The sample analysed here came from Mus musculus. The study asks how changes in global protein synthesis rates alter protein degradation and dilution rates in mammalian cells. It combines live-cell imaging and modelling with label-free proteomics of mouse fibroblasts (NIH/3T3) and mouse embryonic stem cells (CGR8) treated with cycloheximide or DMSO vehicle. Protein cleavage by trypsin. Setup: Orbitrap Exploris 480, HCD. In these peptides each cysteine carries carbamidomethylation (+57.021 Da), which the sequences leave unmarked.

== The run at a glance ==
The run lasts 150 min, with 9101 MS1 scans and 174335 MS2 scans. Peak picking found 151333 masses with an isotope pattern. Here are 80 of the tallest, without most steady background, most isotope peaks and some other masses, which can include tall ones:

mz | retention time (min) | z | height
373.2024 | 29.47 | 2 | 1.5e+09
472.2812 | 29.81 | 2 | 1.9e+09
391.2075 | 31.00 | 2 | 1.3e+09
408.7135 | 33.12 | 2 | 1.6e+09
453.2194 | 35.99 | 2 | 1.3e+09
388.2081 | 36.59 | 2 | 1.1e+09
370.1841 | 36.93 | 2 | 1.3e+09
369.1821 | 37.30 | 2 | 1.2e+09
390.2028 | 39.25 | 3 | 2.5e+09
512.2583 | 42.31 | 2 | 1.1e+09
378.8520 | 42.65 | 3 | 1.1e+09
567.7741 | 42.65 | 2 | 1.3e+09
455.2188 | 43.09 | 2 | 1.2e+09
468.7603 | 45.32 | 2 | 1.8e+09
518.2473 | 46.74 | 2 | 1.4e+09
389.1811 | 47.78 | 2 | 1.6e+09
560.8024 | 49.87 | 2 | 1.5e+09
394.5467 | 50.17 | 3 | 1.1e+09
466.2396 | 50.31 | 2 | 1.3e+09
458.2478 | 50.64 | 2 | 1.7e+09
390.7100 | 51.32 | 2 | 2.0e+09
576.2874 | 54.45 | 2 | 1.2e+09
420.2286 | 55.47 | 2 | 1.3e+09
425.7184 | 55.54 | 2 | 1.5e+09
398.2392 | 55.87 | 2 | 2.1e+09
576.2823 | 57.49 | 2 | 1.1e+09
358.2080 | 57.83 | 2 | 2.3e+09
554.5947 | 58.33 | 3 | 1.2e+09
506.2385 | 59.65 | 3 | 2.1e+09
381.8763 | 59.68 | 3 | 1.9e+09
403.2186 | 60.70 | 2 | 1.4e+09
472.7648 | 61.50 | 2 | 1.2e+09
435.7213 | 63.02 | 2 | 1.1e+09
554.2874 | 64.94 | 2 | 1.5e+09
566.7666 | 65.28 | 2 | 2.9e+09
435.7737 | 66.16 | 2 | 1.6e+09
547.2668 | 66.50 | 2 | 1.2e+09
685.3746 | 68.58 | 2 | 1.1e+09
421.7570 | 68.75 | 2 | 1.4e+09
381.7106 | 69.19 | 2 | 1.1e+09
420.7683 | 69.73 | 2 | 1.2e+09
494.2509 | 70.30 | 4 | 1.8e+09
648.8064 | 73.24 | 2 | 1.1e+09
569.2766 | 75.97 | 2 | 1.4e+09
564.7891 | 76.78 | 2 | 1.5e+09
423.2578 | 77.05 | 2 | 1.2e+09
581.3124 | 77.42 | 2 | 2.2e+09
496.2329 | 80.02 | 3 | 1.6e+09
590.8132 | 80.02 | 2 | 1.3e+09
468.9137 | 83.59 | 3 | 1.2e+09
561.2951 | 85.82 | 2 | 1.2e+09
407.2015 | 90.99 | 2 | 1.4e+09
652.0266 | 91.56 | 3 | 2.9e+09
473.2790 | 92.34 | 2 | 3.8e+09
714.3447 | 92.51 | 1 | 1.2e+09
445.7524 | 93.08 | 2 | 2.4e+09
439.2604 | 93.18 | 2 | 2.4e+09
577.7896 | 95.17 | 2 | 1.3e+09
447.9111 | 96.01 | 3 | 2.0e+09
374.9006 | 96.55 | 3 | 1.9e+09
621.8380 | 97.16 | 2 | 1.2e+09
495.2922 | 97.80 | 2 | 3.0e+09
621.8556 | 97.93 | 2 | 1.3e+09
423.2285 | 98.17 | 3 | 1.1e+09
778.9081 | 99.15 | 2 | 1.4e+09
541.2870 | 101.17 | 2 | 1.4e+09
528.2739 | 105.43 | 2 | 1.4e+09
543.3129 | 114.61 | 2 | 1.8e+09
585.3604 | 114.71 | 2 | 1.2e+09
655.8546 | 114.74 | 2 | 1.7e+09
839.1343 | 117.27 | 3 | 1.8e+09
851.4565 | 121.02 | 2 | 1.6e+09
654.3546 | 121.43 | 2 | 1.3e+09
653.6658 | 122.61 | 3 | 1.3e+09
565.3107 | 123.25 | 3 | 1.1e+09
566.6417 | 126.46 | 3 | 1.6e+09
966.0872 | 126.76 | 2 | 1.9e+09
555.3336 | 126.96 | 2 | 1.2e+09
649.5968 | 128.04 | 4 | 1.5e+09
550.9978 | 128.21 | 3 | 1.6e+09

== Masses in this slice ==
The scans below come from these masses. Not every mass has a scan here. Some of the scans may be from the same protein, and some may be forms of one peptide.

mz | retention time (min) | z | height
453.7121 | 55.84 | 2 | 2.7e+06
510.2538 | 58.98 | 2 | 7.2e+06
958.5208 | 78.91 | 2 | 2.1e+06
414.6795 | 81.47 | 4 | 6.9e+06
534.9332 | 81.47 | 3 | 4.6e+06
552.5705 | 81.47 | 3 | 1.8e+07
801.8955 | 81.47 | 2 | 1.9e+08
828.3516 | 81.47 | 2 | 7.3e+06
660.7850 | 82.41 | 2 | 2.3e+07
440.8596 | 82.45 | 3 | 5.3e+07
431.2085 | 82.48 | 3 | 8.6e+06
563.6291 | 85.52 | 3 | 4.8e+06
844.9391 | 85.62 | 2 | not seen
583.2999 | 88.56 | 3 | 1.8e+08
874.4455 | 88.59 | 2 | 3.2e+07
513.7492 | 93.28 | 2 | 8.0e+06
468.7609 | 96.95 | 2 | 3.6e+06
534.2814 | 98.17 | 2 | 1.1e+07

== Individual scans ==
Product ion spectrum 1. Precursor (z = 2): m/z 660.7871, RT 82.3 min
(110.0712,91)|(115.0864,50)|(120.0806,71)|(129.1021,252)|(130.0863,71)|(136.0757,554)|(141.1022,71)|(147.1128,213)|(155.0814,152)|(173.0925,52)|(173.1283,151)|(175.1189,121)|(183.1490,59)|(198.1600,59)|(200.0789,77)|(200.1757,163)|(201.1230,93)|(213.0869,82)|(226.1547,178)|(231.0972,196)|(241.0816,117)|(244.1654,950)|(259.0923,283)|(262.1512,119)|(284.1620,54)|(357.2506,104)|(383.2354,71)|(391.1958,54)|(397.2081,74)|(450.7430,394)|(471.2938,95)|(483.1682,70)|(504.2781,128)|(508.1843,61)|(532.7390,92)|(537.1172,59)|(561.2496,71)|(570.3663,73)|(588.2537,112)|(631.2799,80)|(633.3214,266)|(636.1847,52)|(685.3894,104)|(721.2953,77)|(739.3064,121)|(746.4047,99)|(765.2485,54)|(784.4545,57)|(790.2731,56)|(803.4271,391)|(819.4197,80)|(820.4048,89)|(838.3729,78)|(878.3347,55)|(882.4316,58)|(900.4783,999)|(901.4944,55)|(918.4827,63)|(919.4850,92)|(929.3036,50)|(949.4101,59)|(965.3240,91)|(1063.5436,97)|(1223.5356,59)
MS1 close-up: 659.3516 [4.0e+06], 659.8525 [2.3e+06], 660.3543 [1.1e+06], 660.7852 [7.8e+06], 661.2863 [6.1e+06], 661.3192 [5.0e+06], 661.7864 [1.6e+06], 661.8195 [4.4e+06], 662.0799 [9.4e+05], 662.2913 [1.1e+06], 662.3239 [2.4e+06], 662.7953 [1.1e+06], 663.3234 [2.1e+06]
Fragment assignments: 129.1021 is y1-H2O; 130.0863 is y1-NH3; 147.1128 is y1; 173.0925 is a2; 226.1547 is y2-H2O; 244.1654 is y2; 357.2506 is y3; 471.2938 is y4; 537.1172 is b5; 570.3663 is y5; 636.1847 is b6; 685.3894 is y6; 784.4545 is y7
Proposed sequence: AEGPEVDVNLPK + an iron(III) ion in place of three protons (+52.911 Da) (site open) (prob. 0.90)
Source protein: AHNAK nucleoprotein (Ahnak, E9Q616)

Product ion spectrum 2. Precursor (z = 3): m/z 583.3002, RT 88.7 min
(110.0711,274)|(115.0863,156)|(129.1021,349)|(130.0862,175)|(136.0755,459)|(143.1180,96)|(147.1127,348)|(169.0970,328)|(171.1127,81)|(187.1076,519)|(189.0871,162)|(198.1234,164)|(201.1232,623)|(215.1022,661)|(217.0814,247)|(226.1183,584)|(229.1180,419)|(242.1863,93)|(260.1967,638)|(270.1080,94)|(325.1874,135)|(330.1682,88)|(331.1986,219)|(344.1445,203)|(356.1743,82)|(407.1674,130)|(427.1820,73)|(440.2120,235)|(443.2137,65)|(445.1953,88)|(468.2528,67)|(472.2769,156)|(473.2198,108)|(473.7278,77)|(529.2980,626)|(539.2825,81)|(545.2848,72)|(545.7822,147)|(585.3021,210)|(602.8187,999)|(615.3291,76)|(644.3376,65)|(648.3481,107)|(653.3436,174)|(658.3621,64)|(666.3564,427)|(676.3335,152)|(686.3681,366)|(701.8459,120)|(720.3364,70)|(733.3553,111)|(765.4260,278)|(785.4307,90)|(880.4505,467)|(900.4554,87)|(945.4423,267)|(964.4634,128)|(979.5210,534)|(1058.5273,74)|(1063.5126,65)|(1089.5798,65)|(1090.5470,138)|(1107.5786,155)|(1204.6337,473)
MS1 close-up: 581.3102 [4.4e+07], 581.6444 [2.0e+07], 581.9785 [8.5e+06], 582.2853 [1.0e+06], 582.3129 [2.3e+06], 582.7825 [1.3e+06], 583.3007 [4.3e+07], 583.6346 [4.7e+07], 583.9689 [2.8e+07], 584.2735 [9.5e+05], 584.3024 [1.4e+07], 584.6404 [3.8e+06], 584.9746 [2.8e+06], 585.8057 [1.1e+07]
Fragment assignments: 110.0711 is immonium H; 129.1021 is y1-H2O; 130.0862 is y1-NH3; 147.1127 is y1; 187.1076 is a2; 189.0871 is int(DT-CO); 198.1234 is int(PQ-CO); 201.1232 is int(DI-CO); 215.1022 is b2; 217.0814 is int(DT); 226.1183 is int(PQ); 229.1180 is int(DI); 242.1863 is y2-H2O; 260.1967 is y2; 270.1080 is int(GPD); 325.1874 is int(PQV); 330.1682 is int(IDT); 344.1445 is int(DID); 407.1674 is int(HGPD); 440.2120 is int(PQVD); 443.2137 is b4; 445.1953 is int(DIDT); 472.2769 is y4; 529.2980 is y5; 539.2825 is int(PQVDV); 545.2848 is y10-H2O++; 545.7822 is y10-NH3++; 602.8187 is y11++; 644.3376 is y12-H2O++; 648.3481 is y6-H2O; 653.3436 is y12++; 666.3564 is y6; 701.8459 is y13-H2O++; 765.4260 is y7; 880.4505 is y8; 979.5210 is y9; 1090.5470 is y10-NH3; 1107.5786 is y10; 1204.6337 is y11
Proposed sequence: VDIDTPQVDVHGPDLK (prob. 0.99)
Source protein: AHNAK nucleoprotein (Ahnak, E9Q616)

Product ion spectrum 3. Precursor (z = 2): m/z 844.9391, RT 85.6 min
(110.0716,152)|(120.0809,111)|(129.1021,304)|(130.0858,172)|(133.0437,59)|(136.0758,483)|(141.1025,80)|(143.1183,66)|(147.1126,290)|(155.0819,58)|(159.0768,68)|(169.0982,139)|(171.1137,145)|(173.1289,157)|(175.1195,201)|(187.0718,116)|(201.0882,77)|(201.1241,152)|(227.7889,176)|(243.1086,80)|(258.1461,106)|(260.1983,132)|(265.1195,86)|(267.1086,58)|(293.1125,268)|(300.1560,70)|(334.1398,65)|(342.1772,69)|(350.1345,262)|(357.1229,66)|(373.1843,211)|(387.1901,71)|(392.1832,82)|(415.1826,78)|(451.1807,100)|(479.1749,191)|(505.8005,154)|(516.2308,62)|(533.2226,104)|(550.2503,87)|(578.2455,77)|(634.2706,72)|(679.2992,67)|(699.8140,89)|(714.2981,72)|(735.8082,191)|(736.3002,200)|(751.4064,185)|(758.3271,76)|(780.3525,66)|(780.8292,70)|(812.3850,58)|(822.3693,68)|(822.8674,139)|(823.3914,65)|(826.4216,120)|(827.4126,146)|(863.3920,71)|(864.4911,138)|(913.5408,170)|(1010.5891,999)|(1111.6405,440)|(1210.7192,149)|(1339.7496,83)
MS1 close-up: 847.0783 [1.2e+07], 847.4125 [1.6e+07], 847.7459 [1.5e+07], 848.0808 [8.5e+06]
Fragment assignments: 129.1021 is y1-H2O; 130.0858 is y1-NH3; 136.0758 is immonium Y; 147.1126 is y1; 159.0768 is a2; 173.1289 is int(VT-CO); 187.0718 is b2; 201.1241 is int(VT); 260.1983 is y2; 265.1195 is int(EY-CO); 293.1125 is int(EY); 300.1560 is int(LEG); 350.1345 is b3; 392.1832 is int(YEV); 451.1807 is a4; 479.1749 is b4; 505.8005 is y9++; 550.2503 is a5; 578.2455 is b5; 679.2992 is b6; 758.3271 is b7-H2O; 913.5408 is y8; 1010.5891 is y9; 1111.6405 is y10; 1210.7192 is y11; 1339.7496 is y12
Proposed sequence: GEYEVTPPKLEGELK (prob. 0.99)
Source protein: AHNAK nucleoprotein (Ahnak, E9Q616)

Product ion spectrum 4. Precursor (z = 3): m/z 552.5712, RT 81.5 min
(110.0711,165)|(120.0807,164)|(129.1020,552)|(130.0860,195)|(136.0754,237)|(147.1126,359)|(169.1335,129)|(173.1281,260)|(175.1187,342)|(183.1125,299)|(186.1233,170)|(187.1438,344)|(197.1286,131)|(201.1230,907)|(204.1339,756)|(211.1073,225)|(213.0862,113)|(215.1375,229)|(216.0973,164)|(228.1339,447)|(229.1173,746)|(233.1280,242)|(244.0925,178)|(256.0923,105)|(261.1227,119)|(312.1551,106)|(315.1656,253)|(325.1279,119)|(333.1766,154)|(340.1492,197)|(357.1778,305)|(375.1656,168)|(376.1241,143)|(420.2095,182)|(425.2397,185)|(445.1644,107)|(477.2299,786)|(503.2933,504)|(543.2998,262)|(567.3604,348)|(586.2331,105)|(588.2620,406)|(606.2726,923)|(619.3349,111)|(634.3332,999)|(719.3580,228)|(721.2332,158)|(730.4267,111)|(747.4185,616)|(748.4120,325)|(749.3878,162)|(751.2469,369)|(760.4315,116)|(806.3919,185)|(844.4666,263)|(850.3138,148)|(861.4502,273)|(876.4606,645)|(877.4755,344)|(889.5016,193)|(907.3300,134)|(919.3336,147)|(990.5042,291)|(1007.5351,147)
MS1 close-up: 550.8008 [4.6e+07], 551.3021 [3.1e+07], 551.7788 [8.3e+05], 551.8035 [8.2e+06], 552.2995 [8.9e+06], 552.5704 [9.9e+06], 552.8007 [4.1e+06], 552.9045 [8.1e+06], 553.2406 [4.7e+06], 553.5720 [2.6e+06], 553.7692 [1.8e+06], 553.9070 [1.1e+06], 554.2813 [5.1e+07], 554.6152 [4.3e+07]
Fragment assignments: 129.1020 is y1-H2O; 130.0860 is y1-NH3; 147.1126 is y1; 186.1233 is y2-H2O; 201.1230 is a2; 204.1339 is y2; 211.1073 is b2-H2O; 229.1173 is b2; 315.1656 is y3-H2O; 333.1766 is y3; 420.2095 is y4; 477.2299 is y5; 588.2620 is y6-H2O; 606.2726 is y6; 719.3580 is y7; 751.2469 is b7; 806.3919 is y8; 850.3138 is b8; 919.3336 is b9-H2O
Proposed sequence: VEVSAPDVSIEGSEGK + an iron(III) ion in place of three protons (+52.911 Da) (site open) (prob. 0.90)
Source protein: AHNAK nucleoprotein (Ahnak, E9Q616)

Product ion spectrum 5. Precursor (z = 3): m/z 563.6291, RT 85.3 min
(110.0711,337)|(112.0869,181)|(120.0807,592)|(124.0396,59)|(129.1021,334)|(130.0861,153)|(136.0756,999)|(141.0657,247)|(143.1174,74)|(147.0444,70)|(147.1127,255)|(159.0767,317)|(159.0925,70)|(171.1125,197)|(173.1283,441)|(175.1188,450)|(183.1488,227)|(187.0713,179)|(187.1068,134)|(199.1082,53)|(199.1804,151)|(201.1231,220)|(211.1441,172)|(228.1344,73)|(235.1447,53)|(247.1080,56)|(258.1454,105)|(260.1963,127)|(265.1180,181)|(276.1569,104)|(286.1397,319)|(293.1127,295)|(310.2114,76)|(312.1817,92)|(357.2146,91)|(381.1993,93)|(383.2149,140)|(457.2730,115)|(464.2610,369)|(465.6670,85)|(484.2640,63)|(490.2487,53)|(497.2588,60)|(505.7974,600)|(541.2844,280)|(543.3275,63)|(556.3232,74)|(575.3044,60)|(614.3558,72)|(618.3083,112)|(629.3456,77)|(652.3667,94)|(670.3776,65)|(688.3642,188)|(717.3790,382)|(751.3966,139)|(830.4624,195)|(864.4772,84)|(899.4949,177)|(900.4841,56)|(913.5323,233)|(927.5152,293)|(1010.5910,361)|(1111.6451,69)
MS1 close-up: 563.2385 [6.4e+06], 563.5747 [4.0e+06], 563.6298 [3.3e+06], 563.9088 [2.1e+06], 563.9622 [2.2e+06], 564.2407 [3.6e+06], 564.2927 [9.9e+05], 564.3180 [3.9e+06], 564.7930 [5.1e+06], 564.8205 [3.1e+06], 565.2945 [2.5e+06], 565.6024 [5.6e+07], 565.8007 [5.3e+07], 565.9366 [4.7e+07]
Same neutral mass as scan 3, in a different charge state and at about the same time. Shared peaks include that scan's b2, y1, y2, y8, y9, y9++ and y10.
Fragment assignments: 129.1021 is y1-H2O; 130.0861 is y1-NH3; 136.0756 is immonium Y; 147.1127 is y1; 159.0767 is a2; 187.0713 is b2; 260.1963 is y2; 457.2730 is y8++; 505.7974 is y9++; 556.3232 is y10++; 575.3044 is y5; 670.3776 is y12++; 913.5323 is y8; 1010.5910 is y9; 1111.6451 is y10
Proposed sequence: GEYEVTPPKLEGELK (prob. 0.99)
Source protein: AHNAK nucleoprotein (Ahnak, E9Q616)
Likely interfering peptide: SLPLVQVDEK, charge 2, m/z 564.32; its peaks: 201.1231 is b2; 276.1569 is y2; 490.2487 is y4; 618.3083 is y5; 717.3790 is y6; 830.4624 is y7; 927.5152 is y8

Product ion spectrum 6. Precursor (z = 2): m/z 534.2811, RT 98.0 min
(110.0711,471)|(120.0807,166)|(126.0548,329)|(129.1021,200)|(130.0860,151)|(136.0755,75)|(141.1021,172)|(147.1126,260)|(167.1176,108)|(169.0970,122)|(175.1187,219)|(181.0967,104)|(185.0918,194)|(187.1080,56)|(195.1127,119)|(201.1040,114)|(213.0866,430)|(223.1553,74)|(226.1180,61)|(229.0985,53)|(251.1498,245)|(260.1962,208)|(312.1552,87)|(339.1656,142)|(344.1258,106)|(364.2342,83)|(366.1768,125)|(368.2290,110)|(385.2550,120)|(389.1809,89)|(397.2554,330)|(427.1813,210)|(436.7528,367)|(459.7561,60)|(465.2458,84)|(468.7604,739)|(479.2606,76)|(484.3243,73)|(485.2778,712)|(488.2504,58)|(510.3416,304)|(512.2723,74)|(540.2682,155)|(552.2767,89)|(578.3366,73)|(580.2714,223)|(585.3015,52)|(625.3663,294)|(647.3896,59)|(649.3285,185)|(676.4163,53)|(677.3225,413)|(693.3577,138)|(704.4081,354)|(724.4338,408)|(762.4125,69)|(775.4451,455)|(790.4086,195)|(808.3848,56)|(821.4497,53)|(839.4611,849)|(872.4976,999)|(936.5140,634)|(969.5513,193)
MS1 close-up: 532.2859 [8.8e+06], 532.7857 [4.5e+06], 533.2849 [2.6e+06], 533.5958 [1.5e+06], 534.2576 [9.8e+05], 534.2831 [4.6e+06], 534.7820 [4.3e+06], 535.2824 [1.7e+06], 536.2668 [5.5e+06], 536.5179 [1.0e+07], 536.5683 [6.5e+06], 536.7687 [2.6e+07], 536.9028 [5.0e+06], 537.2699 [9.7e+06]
Fragment assignments: 110.0711 is immonium H; 129.1021 is y1-H2O; 130.0860 is y1-NH3; 147.1126 is y1; 201.1040 is a2; 229.0985 is b2; 260.1962 is y2; 312.1552 is int(PDV); 344.1258 is b3; 364.2342 is int(LHI); 366.1768 is int(DLH); 397.2554 is y3; 427.1813 is int(PDVD); 459.7561 is y8-H2O++; 465.2458 is int(VDLH); 468.7604 is y8++; 479.2606 is int(DLHI); 510.3416 is y4; 540.2682 is int(PDVDL); 625.3663 is y5; 677.3225 is int(PDVDLH); 724.4338 is y6; 821.4497 is y7-H2O; 839.4611 is y7; 936.5140 is y8
Proposed sequence: MPDVDLHIK (prob. 0.50); alternatively MPDVDLHLK (prob. 0.50)
The sequence fits with Ile and with Leu.
Source protein: AHNAK nucleoprotein (Ahnak, E9Q616)

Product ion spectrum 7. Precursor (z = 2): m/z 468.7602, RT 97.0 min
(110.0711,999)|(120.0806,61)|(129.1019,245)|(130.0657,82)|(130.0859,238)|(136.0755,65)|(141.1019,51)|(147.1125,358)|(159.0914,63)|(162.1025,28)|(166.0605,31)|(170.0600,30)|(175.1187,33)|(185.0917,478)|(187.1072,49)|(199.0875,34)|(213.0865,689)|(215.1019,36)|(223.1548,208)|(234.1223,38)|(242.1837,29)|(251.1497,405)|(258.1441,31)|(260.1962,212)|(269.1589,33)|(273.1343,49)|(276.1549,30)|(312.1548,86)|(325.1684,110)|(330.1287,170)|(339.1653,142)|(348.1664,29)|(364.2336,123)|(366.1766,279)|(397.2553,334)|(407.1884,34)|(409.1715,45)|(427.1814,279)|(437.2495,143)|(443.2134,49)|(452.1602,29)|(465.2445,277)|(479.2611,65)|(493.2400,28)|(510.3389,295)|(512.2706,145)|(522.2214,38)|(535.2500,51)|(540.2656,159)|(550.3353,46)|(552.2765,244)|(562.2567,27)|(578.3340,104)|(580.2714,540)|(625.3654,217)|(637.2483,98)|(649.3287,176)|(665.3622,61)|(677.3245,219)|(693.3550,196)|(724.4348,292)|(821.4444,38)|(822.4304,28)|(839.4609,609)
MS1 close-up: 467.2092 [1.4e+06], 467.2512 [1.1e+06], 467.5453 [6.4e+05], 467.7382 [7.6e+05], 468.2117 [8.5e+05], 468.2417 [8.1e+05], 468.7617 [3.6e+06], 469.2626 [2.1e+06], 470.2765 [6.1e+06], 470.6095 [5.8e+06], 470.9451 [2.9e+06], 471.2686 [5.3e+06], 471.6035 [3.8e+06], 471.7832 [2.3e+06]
Fragment assignments: 110.0711 is immonium H; 129.1019 is y1-H2O; 130.0859 is y1-NH3; 147.1125 is y1; 185.0917 is a2; 187.1072 is int(DV-CO); 213.0865 is b2; 215.1019 is int(DV); 223.1548 is int(LH-CO); 242.1837 is y2-H2O; 251.1497 is int(LH); 260.1962 is y2; 312.1548 is b3; 330.1287 is int(DVD); 339.1653 is b6++; 364.2336 is int(LHI); 366.1766 is int(DLH); 397.2553 is y3; 409.1715 is b4-H2O; 427.1814 is b4; 443.2134 is int(DVDL); 465.2445 is int(VDLH); 479.2611 is int(DLHI); 510.3389 is y4; 512.2706 is a5; 540.2656 is b5; 625.3654 is y5; 649.3287 is a6; 677.3245 is b6; 724.4348 is y6; 821.4444 is y7-H2O; 822.4304 is y7-NH3; 839.4609 is y7
Proposed sequence: PDVDLHIK (prob. 0.50); alternatively PDVDLHLK (prob. 0.50)
The sequence fits with Ile and with Leu.
Source protein: AHNAK nucleoprotein (Ahnak, E9Q616)

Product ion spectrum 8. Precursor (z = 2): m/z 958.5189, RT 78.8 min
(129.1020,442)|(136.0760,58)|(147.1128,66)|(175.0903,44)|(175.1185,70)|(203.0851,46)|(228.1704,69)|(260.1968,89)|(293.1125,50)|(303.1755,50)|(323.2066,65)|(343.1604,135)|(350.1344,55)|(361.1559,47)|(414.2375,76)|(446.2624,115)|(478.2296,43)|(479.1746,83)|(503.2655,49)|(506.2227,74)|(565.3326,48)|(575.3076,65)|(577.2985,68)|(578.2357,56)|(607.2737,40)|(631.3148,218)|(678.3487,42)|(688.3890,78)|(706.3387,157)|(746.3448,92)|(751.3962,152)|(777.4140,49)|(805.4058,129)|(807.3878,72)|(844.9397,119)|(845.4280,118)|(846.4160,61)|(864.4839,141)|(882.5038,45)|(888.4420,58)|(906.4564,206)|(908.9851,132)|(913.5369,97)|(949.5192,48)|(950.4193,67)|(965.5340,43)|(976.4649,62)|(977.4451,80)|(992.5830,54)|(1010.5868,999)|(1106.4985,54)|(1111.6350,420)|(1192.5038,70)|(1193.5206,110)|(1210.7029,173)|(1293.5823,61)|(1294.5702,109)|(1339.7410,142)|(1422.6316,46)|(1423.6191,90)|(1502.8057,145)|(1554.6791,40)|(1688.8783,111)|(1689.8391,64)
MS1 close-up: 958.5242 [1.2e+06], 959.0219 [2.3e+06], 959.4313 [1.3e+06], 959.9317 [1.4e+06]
Against scan 5, the neutral mass is about 227.16 Da heavier. Recurring here: scan 5's y1, y2, y5, y8, y9 and y10. Moved by the same mass: that scan's b2 to 414.2375 (b4 here).
Fragment assignments: 129.1020 is y1-H2O; 136.0760 is immonium Y; 147.1128 is y1; 228.1704 is b2; 260.1968 is y2; 293.1125 is int(EY); 323.2066 is int(PPK); 350.1344 is int(GEY); 414.2375 is b4; 446.2624 is y4; 478.2296 is int(KGEY); 479.1746 is int(GEYE); 565.3326 is int(PPKLE); 575.3076 is y5; 577.2985 is b5; 678.3487 is a6; 688.3890 is y6; 706.3387 is b6; 777.4140 is a7; 805.4058 is b7; 844.9397 is y15++; 888.4420 is b8-H2O; 906.4564 is b8; 908.9851 is y16++; 913.5369 is y8; 949.5192 is precursor-H2O++; 992.5830 is y9-H2O; 1010.5868 is y9; 1111.6350 is y10; 1210.7029 is y11; 1339.7410 is y12; 1502.8057 is y13; 1688.8783 is y15
Proposed sequence: VKGEYEVTPPKLEGELK (prob. 0.99)
Source protein: AHNAK nucleoprotein (Ahnak, E9Q616)

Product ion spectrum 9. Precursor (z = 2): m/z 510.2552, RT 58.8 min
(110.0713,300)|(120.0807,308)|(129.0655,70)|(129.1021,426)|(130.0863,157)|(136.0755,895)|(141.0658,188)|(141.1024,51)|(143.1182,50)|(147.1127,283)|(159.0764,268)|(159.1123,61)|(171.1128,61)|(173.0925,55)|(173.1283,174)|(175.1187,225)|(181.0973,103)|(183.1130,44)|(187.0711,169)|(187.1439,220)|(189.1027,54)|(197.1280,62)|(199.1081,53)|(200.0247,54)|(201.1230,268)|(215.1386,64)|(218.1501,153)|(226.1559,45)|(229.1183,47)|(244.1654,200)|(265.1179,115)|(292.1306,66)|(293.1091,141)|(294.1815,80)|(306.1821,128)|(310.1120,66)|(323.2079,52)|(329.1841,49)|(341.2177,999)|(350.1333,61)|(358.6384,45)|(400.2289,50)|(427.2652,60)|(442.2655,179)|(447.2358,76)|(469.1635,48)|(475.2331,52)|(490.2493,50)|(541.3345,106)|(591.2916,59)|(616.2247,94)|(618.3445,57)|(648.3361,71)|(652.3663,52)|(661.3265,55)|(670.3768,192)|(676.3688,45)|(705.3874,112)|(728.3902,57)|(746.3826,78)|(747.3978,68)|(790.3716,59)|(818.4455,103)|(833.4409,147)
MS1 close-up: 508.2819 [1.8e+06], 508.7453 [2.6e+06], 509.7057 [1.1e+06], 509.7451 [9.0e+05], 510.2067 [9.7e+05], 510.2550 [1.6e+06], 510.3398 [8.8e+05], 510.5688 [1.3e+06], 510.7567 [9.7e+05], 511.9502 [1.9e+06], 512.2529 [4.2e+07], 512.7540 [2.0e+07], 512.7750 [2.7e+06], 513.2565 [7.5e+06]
Against scan 3, this peptide measures about 669.37 Da lighter. The peaks in common include that scan's b2, b3 and y1. Moved by the same mass: scan 3's y8 to 244.1654 (y2 here), y9 to 341.2177 (y3 here), y10 to 442.2655 (y4 here), y12 to 670.3768 (y6 here).
Fragment assignments: 129.1021 is y1-H2O; 130.0863 is y1-NH3; 136.0755 is immonium Y; 147.1127 is y1; 159.0764 is a2; 171.1128 is int(TP-CO); 173.1283 is int(VT-CO); 181.0973 is int(TP-H2O); 183.1130 is int(VT-H2O); 187.0711 is b2; 199.1081 is int(TP); 201.1230 is int(VT); 226.1559 is y2-H2O; 229.1183 is int(EV); 244.1654 is y2; 323.2079 is y3-H2O; 341.2177 is y3; 350.1333 is b3; 442.2655 is y4; 541.3345 is y5; 652.3663 is y6-H2O; 670.3768 is y6; 833.4409 is y7
Proposed sequence: GEYEVTPPK (prob. 0.99)
Source protein: AHNAK nucleoprotein (Ahnak, E9Q616)

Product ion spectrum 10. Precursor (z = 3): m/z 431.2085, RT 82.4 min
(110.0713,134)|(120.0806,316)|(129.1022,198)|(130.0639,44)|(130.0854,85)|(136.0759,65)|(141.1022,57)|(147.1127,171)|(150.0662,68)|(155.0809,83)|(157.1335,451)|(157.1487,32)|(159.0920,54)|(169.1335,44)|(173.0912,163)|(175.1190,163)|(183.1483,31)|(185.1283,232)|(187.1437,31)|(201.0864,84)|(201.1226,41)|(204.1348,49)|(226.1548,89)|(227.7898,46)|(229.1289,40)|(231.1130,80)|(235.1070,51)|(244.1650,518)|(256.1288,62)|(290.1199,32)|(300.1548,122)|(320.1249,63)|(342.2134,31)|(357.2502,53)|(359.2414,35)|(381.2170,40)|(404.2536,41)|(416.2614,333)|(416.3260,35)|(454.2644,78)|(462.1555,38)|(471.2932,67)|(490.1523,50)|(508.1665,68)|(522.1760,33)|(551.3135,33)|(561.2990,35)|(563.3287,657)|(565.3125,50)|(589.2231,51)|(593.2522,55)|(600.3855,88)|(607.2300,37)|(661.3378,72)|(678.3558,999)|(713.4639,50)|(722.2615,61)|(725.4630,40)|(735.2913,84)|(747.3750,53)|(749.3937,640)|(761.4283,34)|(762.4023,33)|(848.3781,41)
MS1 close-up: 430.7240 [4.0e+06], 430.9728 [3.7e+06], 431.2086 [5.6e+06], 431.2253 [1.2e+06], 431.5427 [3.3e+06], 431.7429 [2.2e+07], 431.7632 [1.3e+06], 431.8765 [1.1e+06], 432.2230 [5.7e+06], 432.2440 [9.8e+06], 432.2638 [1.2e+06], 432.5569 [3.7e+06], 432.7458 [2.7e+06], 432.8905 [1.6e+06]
Compared with scan 1, the neutral mass is about 28.96 Da lighter. The peaks in common include scan 1's y1, y2, y3 and y4. Moved by the same mass: that scan's b5 to 508.1665, b6 to 607.2300.
Fragment assignments: 129.1022 is y1-H2O; 130.0854 is y1-NH3; 147.1127 is y1; 173.0912 is a2; 201.0864 is b2; 226.1548 is y2-H2O; 244.1650 is y2; 357.2502 is y3; 454.2644 is y4-NH3; 471.2932 is y4; 490.1523 is b5-H2O; 508.1665 is b5; 589.2231 is b6-H2O; 607.2300 is b6; 722.2615 is b7
Proposed sequence: AEGPEVDVNLPK, carrying an aluminium ion in place of three protons (+23.958 Da) at an undetermined site (prob. 0.90)
Source protein: AHNAK nucleoprotein (Ahnak, E9Q616)

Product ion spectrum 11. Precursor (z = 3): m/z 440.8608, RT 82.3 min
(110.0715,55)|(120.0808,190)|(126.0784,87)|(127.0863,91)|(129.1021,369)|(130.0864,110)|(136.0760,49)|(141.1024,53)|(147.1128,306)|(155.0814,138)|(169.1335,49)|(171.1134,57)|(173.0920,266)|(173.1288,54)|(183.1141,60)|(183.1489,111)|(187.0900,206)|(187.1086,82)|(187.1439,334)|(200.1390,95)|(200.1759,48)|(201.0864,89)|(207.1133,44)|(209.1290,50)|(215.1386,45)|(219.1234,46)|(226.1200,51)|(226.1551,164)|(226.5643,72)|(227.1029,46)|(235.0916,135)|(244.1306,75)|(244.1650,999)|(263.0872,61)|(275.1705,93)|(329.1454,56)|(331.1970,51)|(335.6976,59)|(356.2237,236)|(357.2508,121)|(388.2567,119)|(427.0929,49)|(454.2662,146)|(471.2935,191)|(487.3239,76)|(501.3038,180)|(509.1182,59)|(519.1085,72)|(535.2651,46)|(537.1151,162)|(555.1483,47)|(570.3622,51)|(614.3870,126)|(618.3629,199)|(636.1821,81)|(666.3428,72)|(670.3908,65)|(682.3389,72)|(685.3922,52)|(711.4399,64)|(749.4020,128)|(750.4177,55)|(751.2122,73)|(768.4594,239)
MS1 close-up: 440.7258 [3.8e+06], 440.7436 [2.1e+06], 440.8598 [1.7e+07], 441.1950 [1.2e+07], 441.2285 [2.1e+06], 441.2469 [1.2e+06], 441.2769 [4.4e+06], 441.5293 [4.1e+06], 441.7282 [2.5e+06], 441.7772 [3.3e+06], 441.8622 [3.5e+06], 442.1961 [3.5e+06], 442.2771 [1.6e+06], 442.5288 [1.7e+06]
The same neutral mass as scan 1, in a different charge state and at about the same time. The peaks in common include that scan's b5, b6, y1, y2, y3, y4, y5 and y6.
Fragment assignments: 129.1021 is y1-H2O; 130.0864 is y1-NH3; 147.1128 is y1; 173.0920 is a2; 201.0864 is b2; 226.1551 is y2-H2O; 244.1650 is y2; 329.1454 is int(DVN); 357.2508 is y3; 454.2662 is y4-NH3; 471.2935 is y4; 509.1182 is a5; 519.1085 is b5-H2O; 537.1151 is b5; 570.3622 is y5; 636.1821 is b6; 685.3922 is y6; 751.2122 is b7
Proposed sequence: AEGPEVDVNLPK with an iron(III) ion in place of three protons (+52.911 Da) (unlocalised) (prob. 0.90)
Source protein: AHNAK nucleoprotein (Ahnak, E9Q616)

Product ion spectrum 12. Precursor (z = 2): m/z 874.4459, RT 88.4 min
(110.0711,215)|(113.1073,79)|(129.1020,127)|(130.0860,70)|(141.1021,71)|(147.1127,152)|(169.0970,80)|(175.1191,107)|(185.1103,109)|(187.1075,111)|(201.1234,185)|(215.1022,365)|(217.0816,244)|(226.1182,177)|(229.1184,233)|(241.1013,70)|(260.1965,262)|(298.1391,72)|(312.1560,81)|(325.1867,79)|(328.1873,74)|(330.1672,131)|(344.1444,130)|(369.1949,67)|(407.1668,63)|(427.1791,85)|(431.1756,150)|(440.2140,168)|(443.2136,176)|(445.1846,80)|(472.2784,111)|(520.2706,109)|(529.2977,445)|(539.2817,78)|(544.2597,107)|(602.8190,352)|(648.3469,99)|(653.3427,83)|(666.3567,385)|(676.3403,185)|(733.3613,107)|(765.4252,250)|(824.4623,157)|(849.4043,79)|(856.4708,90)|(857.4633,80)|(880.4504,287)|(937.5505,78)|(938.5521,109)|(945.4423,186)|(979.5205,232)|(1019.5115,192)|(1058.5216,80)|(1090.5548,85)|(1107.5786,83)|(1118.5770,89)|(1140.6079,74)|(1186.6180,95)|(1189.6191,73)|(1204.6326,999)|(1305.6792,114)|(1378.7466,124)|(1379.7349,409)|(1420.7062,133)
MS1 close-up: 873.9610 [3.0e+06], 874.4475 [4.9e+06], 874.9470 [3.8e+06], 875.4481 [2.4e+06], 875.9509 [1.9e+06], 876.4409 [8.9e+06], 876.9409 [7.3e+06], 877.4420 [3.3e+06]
Same neutral mass as scan 2, at another charge and at about the same time. Shared peaks include scan 2's y6, y7, y8, y9, y10, y11, y11++ and y12++.
Fragment assignments: 110.0711 is immonium H; 129.1020 is y1-H2O; 130.0860 is y1-NH3; 147.1127 is y1; 187.1075 is a2; 201.1234 is int(DI-CO); 215.1022 is b2; 217.0816 is int(DT); 226.1182 is int(PQ); 229.1184 is int(DI); 260.1965 is y2; 312.1560 is int(IDT-H2O); 325.1867 is int(PQV); 328.1873 is b3; 330.1672 is int(IDT); 344.1444 is int(DID); 407.1668 is int(HGPD); 440.2140 is int(PQVD); 443.2136 is b4; 472.2784 is y4; 529.2977 is y5; 539.2817 is int(PQVDV); 544.2597 is b5; 602.8190 is y11++; 648.3469 is y6-H2O; 653.3427 is y12++; 666.3567 is y6; 676.3403 is int(PQVDVH); 765.4252 is y7; 880.4504 is y8; 979.5205 is y9; 1090.5548 is y10-NH3; 1107.5786 is y10; 1186.6180 is y11-H2O; 1204.6326 is y11; 1305.6792 is y12; 1420.7062 is y13
Proposed sequence: VDIDTPQVDVHGPDLK (prob. 0.99)
Source protein: AHNAK nucleoprotein (Ahnak, E9Q616)

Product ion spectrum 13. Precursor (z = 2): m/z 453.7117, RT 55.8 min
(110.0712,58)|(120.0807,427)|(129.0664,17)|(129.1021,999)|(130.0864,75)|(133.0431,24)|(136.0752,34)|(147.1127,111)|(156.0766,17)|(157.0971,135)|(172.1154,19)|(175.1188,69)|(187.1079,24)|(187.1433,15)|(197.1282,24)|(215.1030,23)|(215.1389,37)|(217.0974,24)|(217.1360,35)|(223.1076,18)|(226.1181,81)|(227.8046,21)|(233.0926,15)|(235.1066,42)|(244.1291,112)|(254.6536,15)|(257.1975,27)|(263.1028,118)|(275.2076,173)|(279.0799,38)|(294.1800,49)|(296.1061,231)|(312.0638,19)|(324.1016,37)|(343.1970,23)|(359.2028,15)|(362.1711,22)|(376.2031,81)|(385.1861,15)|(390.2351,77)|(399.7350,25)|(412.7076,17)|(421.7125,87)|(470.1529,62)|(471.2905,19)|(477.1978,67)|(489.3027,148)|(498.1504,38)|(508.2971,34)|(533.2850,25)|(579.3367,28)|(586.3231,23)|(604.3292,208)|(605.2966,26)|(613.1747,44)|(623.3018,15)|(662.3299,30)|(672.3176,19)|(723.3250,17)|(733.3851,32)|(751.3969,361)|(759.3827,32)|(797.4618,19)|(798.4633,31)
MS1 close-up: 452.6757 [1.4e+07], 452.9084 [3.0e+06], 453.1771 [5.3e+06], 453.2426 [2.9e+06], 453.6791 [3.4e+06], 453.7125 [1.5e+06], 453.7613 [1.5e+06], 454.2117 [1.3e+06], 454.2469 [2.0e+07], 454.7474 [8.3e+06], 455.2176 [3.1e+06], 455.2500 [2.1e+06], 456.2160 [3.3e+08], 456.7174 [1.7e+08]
Fragment assignments: 175.1188 is y1; 217.0974 is a2; 421.7125 is precursor-CH4SO++; 533.2850 is y4; 662.3299 is y5; 759.3827 is y6
Proposed sequence: M[Oxidation]PEMNIR (prob. 0.90)
Source protein: AHNAK nucleoprotein (Ahnak, E9Q616)
Likely interfering peptide: GVFDVDKK, charge 2, m/z 454.25; its peaks: 147.1127 is y1; 157.0971 is b2; 275.2076 is y2; 390.2351 is y3; 489.3027 is y4; 604.3292 is y5; 751.3969 is y6

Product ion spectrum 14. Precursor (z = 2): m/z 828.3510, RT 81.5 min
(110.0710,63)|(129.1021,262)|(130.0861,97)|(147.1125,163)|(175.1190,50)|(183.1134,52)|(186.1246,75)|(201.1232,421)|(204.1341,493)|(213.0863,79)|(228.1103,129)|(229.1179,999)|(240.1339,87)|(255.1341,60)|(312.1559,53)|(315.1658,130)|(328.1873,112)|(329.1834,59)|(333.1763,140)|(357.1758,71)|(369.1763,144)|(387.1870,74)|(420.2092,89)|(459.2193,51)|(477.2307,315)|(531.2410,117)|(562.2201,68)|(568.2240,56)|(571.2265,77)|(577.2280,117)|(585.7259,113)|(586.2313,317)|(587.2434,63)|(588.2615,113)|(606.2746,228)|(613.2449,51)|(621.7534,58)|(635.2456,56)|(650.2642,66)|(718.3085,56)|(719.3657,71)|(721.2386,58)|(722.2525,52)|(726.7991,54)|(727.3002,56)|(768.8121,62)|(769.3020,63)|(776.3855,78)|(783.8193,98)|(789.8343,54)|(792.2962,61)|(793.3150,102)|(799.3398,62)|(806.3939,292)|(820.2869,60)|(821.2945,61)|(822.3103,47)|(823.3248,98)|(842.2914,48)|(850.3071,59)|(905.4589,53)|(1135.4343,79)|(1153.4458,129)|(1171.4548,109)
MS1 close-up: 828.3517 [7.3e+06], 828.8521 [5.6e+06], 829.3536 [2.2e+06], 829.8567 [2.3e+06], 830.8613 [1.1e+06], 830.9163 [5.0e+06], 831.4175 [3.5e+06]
Same neutral mass as scan 4, at another charge and at about the same time. Shared peaks include that scan's y1, y2, y3, y4, y5, y6, y7 and y8.
Fragment assignments: 129.1021 is y1-H2O; 130.0861 is y1-NH3; 147.1125 is y1; 186.1246 is y2-H2O; 201.1232 is a2; 204.1341 is y2; 229.1179 is b2; 315.1658 is y3-H2O; 328.1873 is b3; 333.1763 is y3; 387.1870 is int(EVSA); 420.2092 is y4; 459.2193 is y5-H2O; 477.2307 is y5; 585.7259 is y11++; 588.2615 is y6-H2O; 606.2746 is y6; 719.3657 is y7; 806.3939 is y8; 850.3071 is b8; 905.4589 is y9
Proposed sequence: VEVSAPDVSIEGSEGK, carrying an iron(III) ion in place of three protons (+52.911 Da) at an undetermined site (prob. 0.90)
Source protein: AHNAK nucleoprotein (Ahnak, E9Q616)

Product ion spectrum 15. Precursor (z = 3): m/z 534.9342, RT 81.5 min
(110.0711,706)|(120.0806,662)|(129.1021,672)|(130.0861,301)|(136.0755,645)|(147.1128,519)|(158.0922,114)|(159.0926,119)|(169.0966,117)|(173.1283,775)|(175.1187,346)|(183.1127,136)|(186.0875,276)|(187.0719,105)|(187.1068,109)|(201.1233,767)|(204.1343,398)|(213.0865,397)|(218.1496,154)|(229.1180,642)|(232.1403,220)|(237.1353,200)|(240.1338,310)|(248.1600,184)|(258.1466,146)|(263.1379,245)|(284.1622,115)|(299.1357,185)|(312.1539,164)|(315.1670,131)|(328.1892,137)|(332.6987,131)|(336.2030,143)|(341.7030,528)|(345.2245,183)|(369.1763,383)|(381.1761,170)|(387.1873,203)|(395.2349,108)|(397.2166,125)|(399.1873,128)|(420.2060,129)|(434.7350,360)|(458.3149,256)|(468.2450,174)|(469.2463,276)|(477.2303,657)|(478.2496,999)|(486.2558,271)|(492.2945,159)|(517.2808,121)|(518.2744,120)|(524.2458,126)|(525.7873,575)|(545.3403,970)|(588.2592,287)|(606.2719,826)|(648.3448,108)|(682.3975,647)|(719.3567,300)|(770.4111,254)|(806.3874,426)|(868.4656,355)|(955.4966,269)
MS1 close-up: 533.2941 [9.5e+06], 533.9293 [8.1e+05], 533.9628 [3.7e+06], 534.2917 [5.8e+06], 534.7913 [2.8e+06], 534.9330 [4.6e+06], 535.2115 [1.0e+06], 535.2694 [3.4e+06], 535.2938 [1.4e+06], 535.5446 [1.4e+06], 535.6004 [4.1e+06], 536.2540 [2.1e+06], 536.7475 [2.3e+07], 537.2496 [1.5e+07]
Compared with scan 14, this peptide measures about 52.91 Da lighter. Recurring here: that scan's b3, y1, y2, y4, y5, y6, y7 and y8.
Fragment assignments: 129.1021 is y1-H2O; 130.0861 is y1-NH3; 147.1128 is y1; 187.1068 is y2-NH3; 201.1233 is a2; 204.1343 is y2; 229.1180 is b2; 240.1338 is int(VSA-H2O); 258.1466 is int(VSA); 312.1539 is int(PDV); 315.1670 is y3-H2O; 328.1892 is b3; 387.1873 is int(EVSA); 399.1873 is int(PDVS); 420.2060 is y4; 468.2450 is b5-H2O; 477.2303 is y5; 486.2558 is b5; 588.2592 is y6-H2O; 606.2719 is y6; 719.3567 is y7; 806.3874 is y8
Proposed sequence: VEVSAPDVSIEGSEGK (prob. 0.99)
Source protein: AHNAK nucleoprotein (Ahnak, E9Q616)

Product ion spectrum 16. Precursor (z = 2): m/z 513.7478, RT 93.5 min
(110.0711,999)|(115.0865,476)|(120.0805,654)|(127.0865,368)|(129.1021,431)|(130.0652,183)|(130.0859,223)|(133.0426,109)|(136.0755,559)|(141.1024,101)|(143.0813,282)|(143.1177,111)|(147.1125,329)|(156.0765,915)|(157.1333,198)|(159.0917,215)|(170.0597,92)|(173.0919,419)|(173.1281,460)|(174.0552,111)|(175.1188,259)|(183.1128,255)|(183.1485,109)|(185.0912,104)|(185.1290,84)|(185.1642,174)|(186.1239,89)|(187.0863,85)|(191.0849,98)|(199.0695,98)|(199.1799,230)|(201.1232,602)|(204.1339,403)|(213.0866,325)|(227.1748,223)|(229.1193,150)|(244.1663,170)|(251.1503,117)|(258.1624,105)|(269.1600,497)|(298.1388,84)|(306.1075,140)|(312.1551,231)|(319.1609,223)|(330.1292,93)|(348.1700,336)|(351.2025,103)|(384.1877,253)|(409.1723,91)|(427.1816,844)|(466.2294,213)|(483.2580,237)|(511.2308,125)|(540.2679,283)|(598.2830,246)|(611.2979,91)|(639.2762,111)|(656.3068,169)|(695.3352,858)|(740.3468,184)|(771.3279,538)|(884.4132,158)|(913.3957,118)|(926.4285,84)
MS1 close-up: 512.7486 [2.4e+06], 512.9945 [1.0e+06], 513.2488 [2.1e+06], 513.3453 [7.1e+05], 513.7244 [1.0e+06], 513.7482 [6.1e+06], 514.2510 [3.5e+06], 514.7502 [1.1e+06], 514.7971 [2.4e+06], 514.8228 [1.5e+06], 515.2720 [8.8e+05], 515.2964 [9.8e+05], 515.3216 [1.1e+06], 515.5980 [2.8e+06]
Fragment assignments: 110.0711 is immonium H; 156.0765 is y1; 173.1281 is a2; 183.1128 is b2-H2O; 201.1232 is b2; 251.1503 is y2-H2O; 269.1600 is y2; 312.1551 is int(PDV); 330.1292 is int(DVD); 348.1700 is y6++; 384.1877 is y3; 427.1816 is int(PDVD); 483.2580 is y4; 540.2679 is int(PDVDL); 598.2830 is y5; 695.3352 is y6
Proposed sequence: ISMPDVDLH (prob. 0.99)
Source protein: AHNAK nucleoprotein (Ahnak, E9Q616)

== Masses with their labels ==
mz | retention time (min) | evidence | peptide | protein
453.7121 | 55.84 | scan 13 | M[Oxidation]PEMNIR | Ahnak
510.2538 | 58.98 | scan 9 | GEYEVTPPK | Ahnak
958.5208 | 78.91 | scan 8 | VKGEYEVTPPKLEGELK | Ahnak
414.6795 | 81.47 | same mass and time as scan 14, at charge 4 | VEVSAPDVSIEGSEGK, carrying an iron(III) ion in place of three protons (+52.911 Da) at an undetermined site | Ahnak
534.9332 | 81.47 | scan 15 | VEVSAPDVSIEGSEGK | Ahnak
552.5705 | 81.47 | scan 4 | VEVSAPDVSIEGSEGK plus an iron(III) ion in place of three protons (+52.911 Da), site not determined | Ahnak
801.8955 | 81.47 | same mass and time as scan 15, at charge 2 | VEVSAPDVSIEGSEGK | Ahnak
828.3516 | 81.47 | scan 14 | VEVSAPDVSIEGSEGK with an iron(III) ion in place of three protons (+52.911 Da) (unlocalised) | Ahnak
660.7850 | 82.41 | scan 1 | AEGPEVDVNLPK with an iron(III) ion in place of three protons (+52.911 Da) (unlocalised) | Ahnak
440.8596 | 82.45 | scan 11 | AEGPEVDVNLPK and an iron(III) ion in place of three protons (+52.911 Da), position not fixed by the fragments | Ahnak
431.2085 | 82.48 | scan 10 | AEGPEVDVNLPK plus an aluminium ion in place of three protons (+23.958 Da), site not determined | Ahnak
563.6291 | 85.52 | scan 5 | GEYEVTPPKLEGELK | Ahnak
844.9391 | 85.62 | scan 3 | GEYEVTPPKLEGELK | Ahnak
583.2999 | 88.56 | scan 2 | VDIDTPQVDVHGPDLK | Ahnak
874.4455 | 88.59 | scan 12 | VDIDTPQVDVHGPDLK | Ahnak
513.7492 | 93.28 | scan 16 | ISMPDVDLH | Ahnak
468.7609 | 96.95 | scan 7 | PDVDLHIK (I or L uncertain) | Ahnak
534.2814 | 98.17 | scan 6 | MPDVDLHIK (I or L uncertain) | Ahnak

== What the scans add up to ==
- Scans 1, 2, 3, 4, 5, 6, 7, 8, 9, 10, 11, 12, 13, 14, 15 and 16: 10 peptides of AHNAK nucleoprotein (Ahnak, E9Q616). These scans cover residues 698-708, 712-728, 732-747, 763-774, 784-799 and 807-813 of its 5656 residues.